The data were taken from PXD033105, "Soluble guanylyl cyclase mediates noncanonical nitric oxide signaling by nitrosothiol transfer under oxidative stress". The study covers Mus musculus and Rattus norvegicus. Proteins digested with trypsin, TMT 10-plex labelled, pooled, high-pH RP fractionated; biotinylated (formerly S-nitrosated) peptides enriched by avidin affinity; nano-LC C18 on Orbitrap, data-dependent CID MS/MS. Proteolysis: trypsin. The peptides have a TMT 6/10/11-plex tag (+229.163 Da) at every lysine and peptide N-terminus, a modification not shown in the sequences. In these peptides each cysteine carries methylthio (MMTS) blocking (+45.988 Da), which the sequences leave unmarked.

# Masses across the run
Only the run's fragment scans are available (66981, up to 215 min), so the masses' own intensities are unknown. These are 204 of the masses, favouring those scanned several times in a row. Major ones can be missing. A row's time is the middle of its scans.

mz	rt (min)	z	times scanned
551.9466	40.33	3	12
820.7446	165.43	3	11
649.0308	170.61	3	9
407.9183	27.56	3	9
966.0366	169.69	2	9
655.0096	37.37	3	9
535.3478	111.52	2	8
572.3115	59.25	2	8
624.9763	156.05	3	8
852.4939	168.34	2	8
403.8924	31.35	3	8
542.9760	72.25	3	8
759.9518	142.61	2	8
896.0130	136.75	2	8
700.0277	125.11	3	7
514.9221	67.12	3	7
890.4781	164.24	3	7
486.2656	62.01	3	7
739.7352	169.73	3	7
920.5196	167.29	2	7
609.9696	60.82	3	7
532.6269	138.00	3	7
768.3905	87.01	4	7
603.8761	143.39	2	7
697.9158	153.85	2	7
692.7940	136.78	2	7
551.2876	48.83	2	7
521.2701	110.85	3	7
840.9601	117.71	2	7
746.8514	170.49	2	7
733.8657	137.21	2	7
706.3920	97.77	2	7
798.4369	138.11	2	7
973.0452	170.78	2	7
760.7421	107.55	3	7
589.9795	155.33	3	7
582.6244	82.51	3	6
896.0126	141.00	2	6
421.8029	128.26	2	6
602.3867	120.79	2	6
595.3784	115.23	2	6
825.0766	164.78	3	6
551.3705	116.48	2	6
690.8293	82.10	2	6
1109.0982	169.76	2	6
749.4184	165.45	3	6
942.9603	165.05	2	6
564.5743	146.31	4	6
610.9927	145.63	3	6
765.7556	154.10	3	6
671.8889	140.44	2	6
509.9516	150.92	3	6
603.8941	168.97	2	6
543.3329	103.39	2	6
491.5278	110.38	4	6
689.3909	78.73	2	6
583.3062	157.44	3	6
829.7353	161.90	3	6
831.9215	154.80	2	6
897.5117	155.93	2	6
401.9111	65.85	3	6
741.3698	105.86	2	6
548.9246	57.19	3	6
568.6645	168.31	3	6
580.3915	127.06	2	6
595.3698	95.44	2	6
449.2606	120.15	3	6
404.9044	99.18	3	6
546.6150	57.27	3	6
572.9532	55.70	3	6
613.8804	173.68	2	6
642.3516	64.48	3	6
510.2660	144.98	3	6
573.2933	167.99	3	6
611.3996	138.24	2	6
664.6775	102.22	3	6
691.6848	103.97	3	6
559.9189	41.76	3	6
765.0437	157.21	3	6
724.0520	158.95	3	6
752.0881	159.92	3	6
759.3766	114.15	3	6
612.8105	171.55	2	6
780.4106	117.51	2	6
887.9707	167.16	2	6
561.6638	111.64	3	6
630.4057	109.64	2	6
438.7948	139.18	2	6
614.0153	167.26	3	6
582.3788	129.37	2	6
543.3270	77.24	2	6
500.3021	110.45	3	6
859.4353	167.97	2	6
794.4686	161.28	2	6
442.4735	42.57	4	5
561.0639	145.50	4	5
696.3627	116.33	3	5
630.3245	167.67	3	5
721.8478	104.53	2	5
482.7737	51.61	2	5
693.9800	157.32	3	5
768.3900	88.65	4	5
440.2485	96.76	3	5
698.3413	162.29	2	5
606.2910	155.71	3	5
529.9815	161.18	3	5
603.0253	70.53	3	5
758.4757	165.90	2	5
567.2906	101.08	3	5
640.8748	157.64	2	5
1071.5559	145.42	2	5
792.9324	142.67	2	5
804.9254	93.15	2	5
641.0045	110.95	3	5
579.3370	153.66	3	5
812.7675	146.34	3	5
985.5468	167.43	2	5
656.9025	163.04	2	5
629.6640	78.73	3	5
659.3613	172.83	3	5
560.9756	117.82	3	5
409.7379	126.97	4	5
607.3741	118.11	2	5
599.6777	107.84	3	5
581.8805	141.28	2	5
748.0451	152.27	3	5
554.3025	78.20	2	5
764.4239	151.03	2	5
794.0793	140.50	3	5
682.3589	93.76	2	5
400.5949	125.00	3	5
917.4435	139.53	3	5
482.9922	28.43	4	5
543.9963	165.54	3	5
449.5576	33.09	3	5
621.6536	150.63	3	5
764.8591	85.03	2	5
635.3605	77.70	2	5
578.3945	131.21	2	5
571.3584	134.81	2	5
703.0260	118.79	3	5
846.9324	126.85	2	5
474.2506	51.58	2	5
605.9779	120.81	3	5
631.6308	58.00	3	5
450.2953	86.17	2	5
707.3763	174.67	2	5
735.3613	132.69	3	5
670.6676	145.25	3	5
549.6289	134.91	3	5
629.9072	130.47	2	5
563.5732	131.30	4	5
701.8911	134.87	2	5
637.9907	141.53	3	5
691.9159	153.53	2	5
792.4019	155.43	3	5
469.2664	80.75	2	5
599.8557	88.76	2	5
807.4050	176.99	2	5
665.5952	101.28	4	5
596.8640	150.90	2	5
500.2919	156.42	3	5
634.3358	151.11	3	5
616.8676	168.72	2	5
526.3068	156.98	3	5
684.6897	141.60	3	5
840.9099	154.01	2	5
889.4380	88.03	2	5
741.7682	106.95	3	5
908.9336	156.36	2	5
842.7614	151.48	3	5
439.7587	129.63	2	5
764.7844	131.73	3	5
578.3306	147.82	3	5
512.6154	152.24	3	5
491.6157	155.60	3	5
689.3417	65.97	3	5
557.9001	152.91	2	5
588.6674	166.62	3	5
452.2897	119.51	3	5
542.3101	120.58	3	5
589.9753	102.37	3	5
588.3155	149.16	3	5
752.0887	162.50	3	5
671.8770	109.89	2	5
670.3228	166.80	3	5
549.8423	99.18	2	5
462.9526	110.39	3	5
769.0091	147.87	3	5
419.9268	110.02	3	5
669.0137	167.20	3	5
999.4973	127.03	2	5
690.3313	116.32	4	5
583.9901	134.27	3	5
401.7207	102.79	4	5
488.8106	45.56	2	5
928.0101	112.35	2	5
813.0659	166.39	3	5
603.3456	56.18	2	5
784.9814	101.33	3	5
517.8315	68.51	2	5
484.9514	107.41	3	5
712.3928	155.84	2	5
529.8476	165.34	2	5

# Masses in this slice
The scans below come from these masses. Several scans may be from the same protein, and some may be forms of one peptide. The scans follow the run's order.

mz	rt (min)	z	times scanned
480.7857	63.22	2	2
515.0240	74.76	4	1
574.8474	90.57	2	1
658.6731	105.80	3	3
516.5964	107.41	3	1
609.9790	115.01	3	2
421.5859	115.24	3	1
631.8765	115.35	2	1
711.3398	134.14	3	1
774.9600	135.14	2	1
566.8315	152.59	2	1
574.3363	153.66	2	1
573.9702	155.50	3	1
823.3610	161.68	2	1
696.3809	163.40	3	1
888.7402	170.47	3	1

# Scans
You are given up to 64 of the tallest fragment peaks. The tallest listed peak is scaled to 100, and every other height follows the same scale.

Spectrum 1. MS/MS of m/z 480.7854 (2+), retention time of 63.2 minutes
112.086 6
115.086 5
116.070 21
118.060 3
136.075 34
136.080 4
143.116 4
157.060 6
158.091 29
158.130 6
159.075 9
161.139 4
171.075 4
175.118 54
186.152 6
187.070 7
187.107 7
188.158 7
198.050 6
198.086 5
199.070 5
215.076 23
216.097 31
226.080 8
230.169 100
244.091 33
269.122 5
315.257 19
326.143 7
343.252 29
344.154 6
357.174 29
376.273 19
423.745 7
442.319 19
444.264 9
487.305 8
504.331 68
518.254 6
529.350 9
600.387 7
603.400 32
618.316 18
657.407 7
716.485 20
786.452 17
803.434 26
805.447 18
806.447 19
Peptide: IVSAGER
Match probability: 0.95
Peaks accounted for: [(230.169, "whole tag"), (175.118, "y1"), (216.097, "internal SAG"), (343.252, "b1"), (158.091, "y1-NH3"), (442.319, "b2"), (315.257, "a1"), (618.316, "y6"), (786.452, "b6"), (529.350, "b3"), (657.407, "b5"), (600.387, "b4"), (112.086, "imm R-NH3"), (344.154, "y3-NH3"), (198.086, "internal SAG-H2O")]

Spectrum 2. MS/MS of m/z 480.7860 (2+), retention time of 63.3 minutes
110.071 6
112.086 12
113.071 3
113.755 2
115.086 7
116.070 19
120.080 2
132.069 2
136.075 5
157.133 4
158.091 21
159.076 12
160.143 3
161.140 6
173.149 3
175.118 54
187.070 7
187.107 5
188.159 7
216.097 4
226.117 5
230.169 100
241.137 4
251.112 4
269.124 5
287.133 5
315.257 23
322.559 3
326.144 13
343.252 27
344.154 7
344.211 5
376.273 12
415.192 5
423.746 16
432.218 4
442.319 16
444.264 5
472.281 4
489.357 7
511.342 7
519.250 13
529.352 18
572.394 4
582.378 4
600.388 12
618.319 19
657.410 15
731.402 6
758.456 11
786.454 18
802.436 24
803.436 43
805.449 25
The same precursor as scan 1 and at about the same time. Shared peaks include that scan's b1, b2, b3, b4, b5, b6, y1 and y6.
Peptide: IVSAGER
Match probability: 0.99
Peaks accounted for: [(230.169, "whole tag"), (175.118, "y1"), (343.252, "b1"), (315.257, "a1"), (158.091, "y1-NH3"), (618.319, "y6"), (529.352, "b3"), (786.454, "b6"), (442.319, "b2"), (657.410, "b5"), (519.250, "y5"), (600.388, "b4"), (112.086, "imm R-NH3"), (159.076, "internal SA"), (758.456, "a6"), (344.154, "y3-NH3"), (511.342, "b3-H2O"), (187.070, "internal GE"), (187.107, "internal VS"), (415.192, "y4-NH3"), (287.133, "y2-NH3"), (572.394, "a4"), (432.218, "y4"), (582.378, "b4-H2O"), (216.097, "internal SAG")]

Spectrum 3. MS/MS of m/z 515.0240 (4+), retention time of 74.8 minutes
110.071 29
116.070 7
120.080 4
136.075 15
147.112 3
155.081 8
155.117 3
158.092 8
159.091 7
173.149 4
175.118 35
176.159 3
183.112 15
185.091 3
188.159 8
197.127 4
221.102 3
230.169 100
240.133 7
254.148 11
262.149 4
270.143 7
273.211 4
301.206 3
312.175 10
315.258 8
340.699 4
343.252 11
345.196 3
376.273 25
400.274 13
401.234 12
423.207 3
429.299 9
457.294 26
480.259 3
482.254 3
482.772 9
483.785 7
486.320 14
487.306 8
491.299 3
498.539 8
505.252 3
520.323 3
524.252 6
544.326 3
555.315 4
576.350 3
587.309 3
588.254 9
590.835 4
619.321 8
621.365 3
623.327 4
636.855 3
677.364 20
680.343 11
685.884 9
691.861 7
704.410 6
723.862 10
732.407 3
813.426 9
Peptide: LGGGPSDAKEVM(ox)EHR
Match probability: 0.99
Peaks accounted for: [(230.169, "whole tag"), (175.118, "y1"), (110.071, "imm H"), (457.294, "b3"), (677.364, "b10-NH3++"), (400.274, "b2"), (680.343, "y9++"), (343.252, "b1"), (723.862, "y10++"), (312.175, "y2"), (429.299, "a3"), (813.426, "b7"), (588.254, "y4"), (685.884, "b10++"), (158.092, "y1-NH3"), (315.258, "a1"), (691.861, "y10-CH4SO++"), (524.252, "y4-CH4SO"), (555.315, "y7-CH4SO++"), (587.309, "y7++"), (621.365, "b9++"), (423.207, "y3-H2O"), (544.326, "internal DAK")]

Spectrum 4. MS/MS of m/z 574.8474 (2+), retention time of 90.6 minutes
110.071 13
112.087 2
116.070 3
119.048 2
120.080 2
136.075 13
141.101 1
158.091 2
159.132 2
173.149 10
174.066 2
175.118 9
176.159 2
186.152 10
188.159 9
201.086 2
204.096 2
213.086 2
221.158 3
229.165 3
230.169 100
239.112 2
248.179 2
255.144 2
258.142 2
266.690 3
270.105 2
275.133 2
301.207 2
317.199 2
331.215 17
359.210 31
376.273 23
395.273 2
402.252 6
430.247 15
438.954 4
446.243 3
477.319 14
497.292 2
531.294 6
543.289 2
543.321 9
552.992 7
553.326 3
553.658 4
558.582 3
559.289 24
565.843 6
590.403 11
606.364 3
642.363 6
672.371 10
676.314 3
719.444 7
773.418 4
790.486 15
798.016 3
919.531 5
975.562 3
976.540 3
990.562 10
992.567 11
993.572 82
Peptide: unidentified

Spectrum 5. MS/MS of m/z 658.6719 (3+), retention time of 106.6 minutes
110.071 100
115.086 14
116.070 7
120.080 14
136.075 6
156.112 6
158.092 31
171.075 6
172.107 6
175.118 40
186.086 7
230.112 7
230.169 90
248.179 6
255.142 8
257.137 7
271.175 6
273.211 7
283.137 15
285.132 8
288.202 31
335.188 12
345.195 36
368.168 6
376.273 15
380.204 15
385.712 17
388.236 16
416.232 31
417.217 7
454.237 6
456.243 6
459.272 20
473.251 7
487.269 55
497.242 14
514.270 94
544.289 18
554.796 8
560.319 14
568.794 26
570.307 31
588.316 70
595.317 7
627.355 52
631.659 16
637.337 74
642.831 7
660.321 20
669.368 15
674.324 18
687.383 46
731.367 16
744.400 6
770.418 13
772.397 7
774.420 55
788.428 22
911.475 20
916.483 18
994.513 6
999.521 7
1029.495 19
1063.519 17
Peptide: DAATVTQM(ox)HFLPGQGR
Match probability: 0.99
Peaks accounted for: [(110.071, "imm H"), (514.270, "y5"), (230.169, "whole tag"), (637.337, "precursor-CH4SO+++"), (588.316, "b4"), (487.269, "b3"), (774.420, "y7"), (627.355, "y6"), (687.383, "b5"), (175.118, "y1"), (345.195, "b1"), (570.307, "b4-H2O"), (158.092, "y1-NH3"), (416.232, "b2"), (788.428, "b6"), (459.272, "a3"), (911.475, "y8"), (674.324, "b10++"), (916.483, "b7"), (1063.519, "b8"), (388.236, "a2"), (669.368, "b5-H2O"), (283.137, "internal PGQ"), (497.242, "y5-NH3"), (120.080, "imm F"), (560.319, "a4"), (770.418, "b6-H2O"), (285.132, "internal HF"), (186.086, "internal GQ"), (417.217, "y4"), (230.112, "internal TQ"), (257.137, "internal HF-CO"), (999.521, "b8-CH4SO"), (456.243, "y8++"), (994.513, "y9-CH4SO")]

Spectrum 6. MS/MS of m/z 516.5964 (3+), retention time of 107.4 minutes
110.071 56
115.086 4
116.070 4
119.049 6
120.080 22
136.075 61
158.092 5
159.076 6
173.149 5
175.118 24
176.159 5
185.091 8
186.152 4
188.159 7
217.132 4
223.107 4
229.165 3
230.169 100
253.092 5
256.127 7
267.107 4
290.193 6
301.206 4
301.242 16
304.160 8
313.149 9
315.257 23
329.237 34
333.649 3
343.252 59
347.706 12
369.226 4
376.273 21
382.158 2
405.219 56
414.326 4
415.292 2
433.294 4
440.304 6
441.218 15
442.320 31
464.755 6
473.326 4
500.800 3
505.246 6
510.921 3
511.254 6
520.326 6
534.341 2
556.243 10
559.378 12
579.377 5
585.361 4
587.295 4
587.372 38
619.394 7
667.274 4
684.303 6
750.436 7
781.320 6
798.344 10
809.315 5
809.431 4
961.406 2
Peptide: LPFYNQDHER
Match probability: 0.99
Peaks accounted for: [(230.169, "whole tag"), (136.075, "imm Y"), (343.252, "b1"), (110.071, "imm H"), (587.372, "b3"), (175.118, "y1"), (315.257, "a1"), (120.080, "imm F"), (441.218, "y3"), (559.378, "a3"), (556.243, "y4"), (798.344, "y6"), (304.160, "y2"), (750.436, "b4"), (684.303, "y5"), (440.304, "b2"), (781.320, "y6-NH3"), (158.092, "y1-NH3"), (253.092, "internal DH"), (667.274, "y5-NH3"), (267.107, "internal HE"), (333.649, "y5-H2O++"), (510.921, "precursor-NH3+++"), (961.406, "y7")]

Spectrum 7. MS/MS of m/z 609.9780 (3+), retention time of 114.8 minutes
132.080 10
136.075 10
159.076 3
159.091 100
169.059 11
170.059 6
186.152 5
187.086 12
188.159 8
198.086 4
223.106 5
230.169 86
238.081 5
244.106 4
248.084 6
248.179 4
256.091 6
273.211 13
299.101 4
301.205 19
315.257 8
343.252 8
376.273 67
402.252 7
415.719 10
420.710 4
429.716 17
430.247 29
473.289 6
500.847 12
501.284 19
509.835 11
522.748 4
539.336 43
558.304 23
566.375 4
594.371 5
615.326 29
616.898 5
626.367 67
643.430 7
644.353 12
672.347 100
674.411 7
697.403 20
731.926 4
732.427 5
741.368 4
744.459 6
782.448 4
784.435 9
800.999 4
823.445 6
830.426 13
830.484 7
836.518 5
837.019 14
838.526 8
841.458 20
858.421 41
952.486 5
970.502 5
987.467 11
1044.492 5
Peptide: AEAGGGWEGSASYK
Match probability: 0.99
Peaks accounted for: [(672.347, "b6"), (159.091, "imm W"), (230.169, "whole tag"), (376.273, "y1"), (626.367, "y3"), (539.336, "y2"), (858.421, "b7"), (430.247, "b2"), (615.326, "b5"), (558.304, "b4"), (697.403, "y4"), (841.458, "y6"), (301.205, "b1"), (501.284, "b3"), (273.211, "a1"), (830.426, "a7"), (644.353, "a6"), (987.467, "b8"), (136.075, "imm Y"), (784.435, "y5"), (402.252, "a2"), (823.445, "y6-H2O"), (473.289, "a3"), (1044.492, "b9"), (952.486, "y7-H2O"), (970.502, "y7"), (244.106, "internal GW"), (159.076, "internal SA")]

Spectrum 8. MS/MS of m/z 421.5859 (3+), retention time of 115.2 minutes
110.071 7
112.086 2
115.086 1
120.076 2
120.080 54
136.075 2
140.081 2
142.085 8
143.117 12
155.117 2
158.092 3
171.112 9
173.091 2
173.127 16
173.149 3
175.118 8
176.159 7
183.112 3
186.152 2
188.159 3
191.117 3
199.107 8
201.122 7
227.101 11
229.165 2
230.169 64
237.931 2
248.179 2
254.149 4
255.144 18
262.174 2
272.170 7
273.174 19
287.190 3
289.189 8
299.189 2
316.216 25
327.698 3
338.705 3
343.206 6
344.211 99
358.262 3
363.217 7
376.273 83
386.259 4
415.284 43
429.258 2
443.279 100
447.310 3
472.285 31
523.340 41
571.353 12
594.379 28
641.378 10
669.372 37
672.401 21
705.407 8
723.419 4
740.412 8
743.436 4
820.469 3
Peptide: NVPEAFK
Match probability: 0.99
Peaks accounted for: [(443.279, "b2"), (344.211, "b1"), (376.273, "y1"), (230.169, "whole tag"), (120.080, "imm F"), (415.284, "a2"), (523.340, "y2"), (669.372, "b4"), (594.379, "y3"), (316.216, "a1"), (227.101, "internal PE"), (641.378, "a4"), (705.407, "y4-H2O"), (740.412, "b5"), (199.107, "internal PE-CO"), (723.419, "y4"), (358.262, "y1-H2O"), (820.469, "y5"), (262.174, "y2++")]

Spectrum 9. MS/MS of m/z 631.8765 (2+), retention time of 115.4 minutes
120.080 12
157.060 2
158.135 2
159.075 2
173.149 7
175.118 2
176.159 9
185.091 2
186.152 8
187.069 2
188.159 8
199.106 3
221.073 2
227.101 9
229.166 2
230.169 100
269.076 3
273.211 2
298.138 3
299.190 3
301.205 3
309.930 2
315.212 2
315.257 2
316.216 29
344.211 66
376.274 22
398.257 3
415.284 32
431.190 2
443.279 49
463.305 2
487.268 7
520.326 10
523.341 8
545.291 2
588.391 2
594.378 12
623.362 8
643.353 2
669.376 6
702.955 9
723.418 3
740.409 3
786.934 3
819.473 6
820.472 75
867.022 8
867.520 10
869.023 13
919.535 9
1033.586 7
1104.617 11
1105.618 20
Same neutral mass as scan 8, at another charge and at about the same time. Recurring here: that scan's b2, b4, b5, y1, y2, y3, y4 and y5.
Peptide: NVPEAFK
Match probability: 0.99
Peaks accounted for: [(230.169, "whole tag"), (820.472, "y5"), (344.211, "b1"), (443.279, "b2"), (415.284, "a2"), (316.216, "a1"), (376.274, "y1"), (594.378, "y3"), (120.080, "imm F"), (919.535, "y6"), (227.101, "internal PE"), (623.362, "precursor-NH3++"), (523.341, "y2"), (669.376, "b4"), (298.138, "internal PEA"), (740.409, "b5"), (723.418, "y4"), (199.106, "internal PE-CO")]

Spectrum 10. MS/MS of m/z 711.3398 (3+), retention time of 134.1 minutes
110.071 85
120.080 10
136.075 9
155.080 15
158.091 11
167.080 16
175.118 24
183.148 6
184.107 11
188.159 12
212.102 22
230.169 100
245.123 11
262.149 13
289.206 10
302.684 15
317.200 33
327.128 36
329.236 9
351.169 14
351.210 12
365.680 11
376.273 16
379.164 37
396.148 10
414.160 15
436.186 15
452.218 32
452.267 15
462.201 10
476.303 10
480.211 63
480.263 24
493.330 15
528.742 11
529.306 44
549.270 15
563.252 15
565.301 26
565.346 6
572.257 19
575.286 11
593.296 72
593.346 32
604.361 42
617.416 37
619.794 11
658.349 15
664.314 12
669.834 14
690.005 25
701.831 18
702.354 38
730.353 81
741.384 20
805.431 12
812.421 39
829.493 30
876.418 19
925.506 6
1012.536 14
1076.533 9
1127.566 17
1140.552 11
Peptide: CTLHPNDSLAM(ox)EGPLSR
Match probability: 0.99
Peaks accounted for: [(230.169, "whole tag"), (110.071, "imm H"), (730.353, "b4"), (593.296, "b3"), (480.211, "b2"), (529.306, "y5"), (812.421, "y8-CH4SO"), (702.354, "a4"), (379.164, "b1"), (327.128, "internal PND"), (452.218, "a2"), (565.301, "a3"), (690.005, "precursor-CH4SO+++"), (175.118, "y1"), (212.102, "internal PN"), (741.384, "y7-CH4SO"), (572.257, "b8++"), (876.418, "y8"), (701.831, "y13++"), (1127.566, "y11-CH4SO"), (563.252, "b8-H2O++"), (414.160, "internal PNDS"), (658.349, "y6"), (155.080, "internal GP"), (669.834, "y13-CH4SO++"), (351.169, "a1"), (1012.536, "y10-CH4SO"), (262.149, "y2"), (664.314, "b10++"), (528.742, "b7++"), (575.286, "b3-H2O"), (619.794, "b9-H2O++"), (365.680, "b4++"), (245.123, "y2-NH3"), (184.107, "internal PN-CO"), (158.091, "y1-NH3"), (462.201, "b2-H2O"), (1076.533, "y10"), (925.506, "y9-CH4SO")]

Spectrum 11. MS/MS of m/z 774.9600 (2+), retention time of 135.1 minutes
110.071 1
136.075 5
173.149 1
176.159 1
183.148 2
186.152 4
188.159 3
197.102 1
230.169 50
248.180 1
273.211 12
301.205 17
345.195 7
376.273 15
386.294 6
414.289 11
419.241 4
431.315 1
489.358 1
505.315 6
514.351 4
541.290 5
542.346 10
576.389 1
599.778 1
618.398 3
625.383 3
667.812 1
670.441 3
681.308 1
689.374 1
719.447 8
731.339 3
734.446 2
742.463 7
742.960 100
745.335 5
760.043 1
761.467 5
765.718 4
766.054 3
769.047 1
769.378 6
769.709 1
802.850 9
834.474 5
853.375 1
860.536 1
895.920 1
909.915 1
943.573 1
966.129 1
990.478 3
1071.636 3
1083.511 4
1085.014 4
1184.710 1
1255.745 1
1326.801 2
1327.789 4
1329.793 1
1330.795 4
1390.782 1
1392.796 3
Peptide: AIQM(ox)VANSLK
Match probability: 0.99
Peaks accounted for: [(742.960, "precursor-CH4SO++"), (230.169, "whole tag"), (301.205, "b1"), (376.273, "y1"), (273.211, "a1"), (414.289, "b2"), (542.346, "b3"), (386.294, "a2"), (761.467, "y5"), (514.351, "a3"), (625.383, "b4-CH4SO"), (1071.636, "y8-CH4SO"), (943.573, "y7-CH4SO"), (860.536, "y6"), (1184.710, "y9-CH4SO"), (576.389, "y3"), (489.358, "y2")]

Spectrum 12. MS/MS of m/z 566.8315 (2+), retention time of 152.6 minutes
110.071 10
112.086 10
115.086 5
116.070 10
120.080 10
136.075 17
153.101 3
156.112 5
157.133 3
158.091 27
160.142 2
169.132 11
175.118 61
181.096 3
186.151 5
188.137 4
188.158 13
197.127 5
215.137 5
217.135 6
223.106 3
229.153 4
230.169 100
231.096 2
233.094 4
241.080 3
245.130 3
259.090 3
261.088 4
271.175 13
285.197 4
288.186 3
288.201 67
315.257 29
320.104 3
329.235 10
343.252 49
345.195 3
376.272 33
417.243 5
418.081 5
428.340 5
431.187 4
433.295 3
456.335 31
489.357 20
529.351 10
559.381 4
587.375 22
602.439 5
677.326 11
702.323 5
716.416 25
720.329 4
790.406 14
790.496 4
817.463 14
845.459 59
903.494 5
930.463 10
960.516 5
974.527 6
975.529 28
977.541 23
Peptide: ILMEEIR
Match probability: 0.65
Runners-up: LLMEELR 0.30
Peaks accounted for (top candidate): [(230.169, "whole tag"), (288.201, "y2"), (175.118, "y1"), (845.459, "b5"), (343.252, "b1"), (456.335, "b2"), (315.257, "a1"), (158.091, "y1-NH3"), (716.416, "b4"), (587.375, "b3"), (817.463, "a5"), (790.406, "y6"), (271.175, "y2-NH3"), (677.326, "y5"), (112.086, "imm R-NH3"), (217.135, "internal LM-CO"), (428.340, "a2"), (417.243, "y3"), (559.381, "a3"), (261.088, "internal ME"), (233.094, "internal ME-CO"), (245.130, "internal LM"), (241.080, "internal EE-H2O"), (259.090, "internal EE"), (231.096, "internal EE-CO")]

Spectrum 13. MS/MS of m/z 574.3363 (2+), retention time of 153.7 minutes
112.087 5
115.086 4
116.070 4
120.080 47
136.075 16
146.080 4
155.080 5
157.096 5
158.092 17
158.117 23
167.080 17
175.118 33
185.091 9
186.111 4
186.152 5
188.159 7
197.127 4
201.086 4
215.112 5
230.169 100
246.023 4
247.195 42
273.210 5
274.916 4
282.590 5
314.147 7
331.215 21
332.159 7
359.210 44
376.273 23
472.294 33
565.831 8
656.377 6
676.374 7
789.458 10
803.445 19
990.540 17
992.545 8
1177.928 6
Peptide: ELFGLSPR
Match probability: 0.85
Runners-up: ELPSFLGR 0.10
Peaks accounted for (top candidate): [(230.169, "whole tag"), (120.080, "imm F"), (359.210, "b1"), (472.294, "b2"), (175.118, "y1"), (331.215, "a1"), (158.092, "y1-NH3"), (789.458, "b5"), (676.374, "b4"), (112.087, "imm R-NH3")]

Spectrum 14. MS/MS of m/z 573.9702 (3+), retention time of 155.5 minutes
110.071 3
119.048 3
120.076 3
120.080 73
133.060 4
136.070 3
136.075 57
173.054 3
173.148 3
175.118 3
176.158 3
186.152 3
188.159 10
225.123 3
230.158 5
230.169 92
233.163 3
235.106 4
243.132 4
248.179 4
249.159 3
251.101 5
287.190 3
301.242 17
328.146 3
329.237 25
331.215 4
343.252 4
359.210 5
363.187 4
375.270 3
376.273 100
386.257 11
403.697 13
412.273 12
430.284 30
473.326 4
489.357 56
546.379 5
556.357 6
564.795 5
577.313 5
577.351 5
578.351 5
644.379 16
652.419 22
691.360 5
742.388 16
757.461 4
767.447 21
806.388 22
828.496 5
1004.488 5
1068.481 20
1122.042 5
Peptide: VTM(ox)NDFDYLK
Match probability: 0.99
Peaks accounted for: [(376.273, "y1"), (230.169, "whole tag"), (120.080, "imm F"), (136.075, "imm Y"), (489.357, "y2"), (430.284, "b2"), (329.237, "b1"), (652.419, "y3"), (806.388, "b5"), (767.447, "y4"), (1068.481, "b7"), (301.242, "a1"), (742.388, "b5-CH4SO"), (412.273, "b2-H2O"), (1004.488, "b7-CH4SO"), (691.360, "b4"), (577.313, "b3")]

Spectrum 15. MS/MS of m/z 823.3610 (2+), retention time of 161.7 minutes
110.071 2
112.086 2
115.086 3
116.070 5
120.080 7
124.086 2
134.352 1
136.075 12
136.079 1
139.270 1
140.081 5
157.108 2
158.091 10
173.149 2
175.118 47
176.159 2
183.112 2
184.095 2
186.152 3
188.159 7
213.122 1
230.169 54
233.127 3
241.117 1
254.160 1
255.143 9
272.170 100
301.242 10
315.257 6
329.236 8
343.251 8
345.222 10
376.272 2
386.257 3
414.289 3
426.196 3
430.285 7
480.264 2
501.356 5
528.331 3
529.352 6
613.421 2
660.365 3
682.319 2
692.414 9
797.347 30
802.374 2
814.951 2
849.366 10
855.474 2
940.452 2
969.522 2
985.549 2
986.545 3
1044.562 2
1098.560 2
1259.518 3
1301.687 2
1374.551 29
Peptide: VGCFDPYSDDPR
Match probability: 0.99
Peaks accounted for: [(272.170, "y2"), (230.169, "whole tag"), (175.118, "y1"), (797.347, "b5"), (1374.551, "b10"), (136.075, "imm Y"), (849.366, "y7"), (158.091, "y1-NH3"), (301.242, "a1"), (255.143, "y2-NH3"), (329.236, "b1"), (120.080, "imm F"), (386.257, "b2"), (1259.518, "b9"), (682.319, "b4"), (112.086, "imm R-NH3"), (157.108, "y1-H2O"), (254.160, "y2-H2O")]

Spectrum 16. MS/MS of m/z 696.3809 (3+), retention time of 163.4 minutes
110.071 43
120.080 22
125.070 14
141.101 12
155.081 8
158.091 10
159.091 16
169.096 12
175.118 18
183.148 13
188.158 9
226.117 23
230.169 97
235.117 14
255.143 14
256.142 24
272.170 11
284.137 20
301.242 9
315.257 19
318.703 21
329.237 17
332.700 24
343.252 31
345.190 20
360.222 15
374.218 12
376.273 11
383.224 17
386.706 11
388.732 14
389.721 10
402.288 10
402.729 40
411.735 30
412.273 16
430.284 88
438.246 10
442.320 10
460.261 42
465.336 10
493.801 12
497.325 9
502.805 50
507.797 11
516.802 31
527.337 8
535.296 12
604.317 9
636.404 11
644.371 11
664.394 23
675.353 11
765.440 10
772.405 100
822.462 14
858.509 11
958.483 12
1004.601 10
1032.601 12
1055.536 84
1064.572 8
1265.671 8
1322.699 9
Peptide: LSPHTGPLPWPAGFQPR
Match probability: 0.99
Peaks accounted for: [(772.405, "y7"), (230.169, "whole tag"), (430.284, "b2"), (1055.536, "y9"), (110.071, "imm H"), (460.261, "b7++"), (402.729, "b6-H2O++"), (343.252, "b1"), (516.802, "b8++"), (411.735, "b6++"), (332.700, "b4++"), (256.142, "internal PW-CO"), (226.117, "internal QP"), (664.394, "b4"), (120.080, "imm F"), (284.137, "internal PW"), (315.257, "a1"), (175.118, "y1"), (383.224, "b5++"), (159.091, "imm W"), (412.273, "b2-H2O"), (255.143, "y2-NH3"), (235.117, "internal PH"), (822.462, "b6"), (169.096, "internal PA"), (958.483, "y8"), (141.101, "internal PA-CO"), (374.218, "b5-H2O++"), (1032.601, "b8"), (507.797, "b8-H2O++"), (675.353, "y6"), (386.706, "y7++"), (272.170, "y2"), (402.288, "a2"), (765.440, "b5"), (158.091, "y1-NH3"), (1004.601, "a8"), (604.317, "y5"), (1322.699, "y12"), (155.081, "internal GP"), (527.337, "b3"), (1265.671, "y11")]

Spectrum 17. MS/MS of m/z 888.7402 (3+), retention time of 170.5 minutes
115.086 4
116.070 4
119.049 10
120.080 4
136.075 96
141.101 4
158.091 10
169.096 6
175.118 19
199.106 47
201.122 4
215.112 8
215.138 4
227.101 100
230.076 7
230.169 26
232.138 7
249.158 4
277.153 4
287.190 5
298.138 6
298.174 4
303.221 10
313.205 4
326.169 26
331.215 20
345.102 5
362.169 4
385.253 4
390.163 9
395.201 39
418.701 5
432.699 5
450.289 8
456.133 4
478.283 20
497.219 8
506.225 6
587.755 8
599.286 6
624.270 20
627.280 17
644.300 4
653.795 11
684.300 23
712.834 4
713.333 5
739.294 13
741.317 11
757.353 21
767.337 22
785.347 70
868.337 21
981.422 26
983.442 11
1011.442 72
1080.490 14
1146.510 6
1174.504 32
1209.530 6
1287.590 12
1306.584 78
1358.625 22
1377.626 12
Peptide: TFCGTPEYLAPEVLEDNDYGR
Match probability: 0.99
Peaks accounted for: [(227.101, "internal PE"), (136.075, "imm Y"), (1306.584, "y11"), (1011.442, "b7"), (785.347, "b5"), (199.106, "internal TP"), (395.201, "y3"), (1174.504, "b8"), (230.169, "whole tag"), (326.169, "internal PEV"), (981.422, "y8"), (684.300, "b4"), (767.337, "b5-H2O"), (1358.625, "b10"), (868.337, "y7"), (757.353, "a5"), (624.270, "y5"), (478.283, "b2"), (331.215, "b1"), (175.118, "y1"), (627.280, "b3"), (1080.490, "y9"), (739.294, "y6"), (1377.626, "y12"), (1287.590, "b9"), (653.795, "y11++"), (983.442, "a7"), (303.221, "a1"), (158.091, "y1-NH3"), (390.163, "internal PEY"), (450.289, "a2"), (215.112, "y2-NH3"), (232.138, "y2"), (230.076, "internal DN"), (169.096, "internal AP"), (298.138, "internal APE"), (599.286, "a3"), (1209.530, "y10"), (1146.510, "a8"), (345.102, "internal DND"), (277.153, "internal YL"), (141.101, "internal AP-CO"), (249.158, "internal YL-CO"), (120.080, "imm F")]

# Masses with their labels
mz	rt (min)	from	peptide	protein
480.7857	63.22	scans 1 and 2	IVSAGER	Llgl1
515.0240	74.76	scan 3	LGGGPSDAKEVM(ox)EHR	Akt2
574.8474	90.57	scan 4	unassigned	-
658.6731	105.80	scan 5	DAATVTQM(ox)HFLPGQGR	Llgl1
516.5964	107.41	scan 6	LPFYNQDHER	Akt2
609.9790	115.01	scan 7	AEAGGGWEGSASYK	Wbp2
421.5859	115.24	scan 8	NVPEAFK	Wbp2
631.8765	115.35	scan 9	NVPEAFK	Wbp2
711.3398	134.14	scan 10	CTLHPNDSLAM(ox)EGPLSR	Llgl1
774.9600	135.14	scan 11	AIQM(ox)VANSLK	Akt2
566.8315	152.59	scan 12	ILMEEIR (I or L uncertain)	Akt2 (or a close relative)
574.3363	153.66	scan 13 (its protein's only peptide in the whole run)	ELFGLSPR	Pcdh10 (rests on one peptide)
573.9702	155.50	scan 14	VTM(ox)NDFDYLK	Akt2
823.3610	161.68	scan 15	VGCFDPYSDDPR	Llgl1
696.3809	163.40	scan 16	LSPHTGPLPWPAGFQPR	Llgl1
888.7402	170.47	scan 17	TFCGTPEYLAPEVLEDNDYGR	Akt2 (or a close relative)

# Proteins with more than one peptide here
- Scans 1, 2, 5, 10, 15 and 16: 5 peptides of Lethal(2) giant larvae protein homolog 1 (Llgl1, Q8K4K5, Rattus norvegicus). These scans cover residues 74-89, 411-417, 502-513, 573-589 and 635-651 of its 1036 residues.
- Scans 3, 6, 11, 12, 14 and 17: 6 peptides of RAC-beta serine/threonine-protein kinase (Akt2, P47197, Rattus norvegicus). These scans cover residues 102-111, 147-156, 309-329, 348-357, 362-368 and 393-407 of its 481 residues. 2 of the peptides could also come from a close relative.
- Scans 7, 8 and 9: 2 peptides of WW domain-binding protein 2 (Wbp2, Q8R478, Rattus norvegicus). These scans cover residues 37-43 and 98-111 of its 262 residues.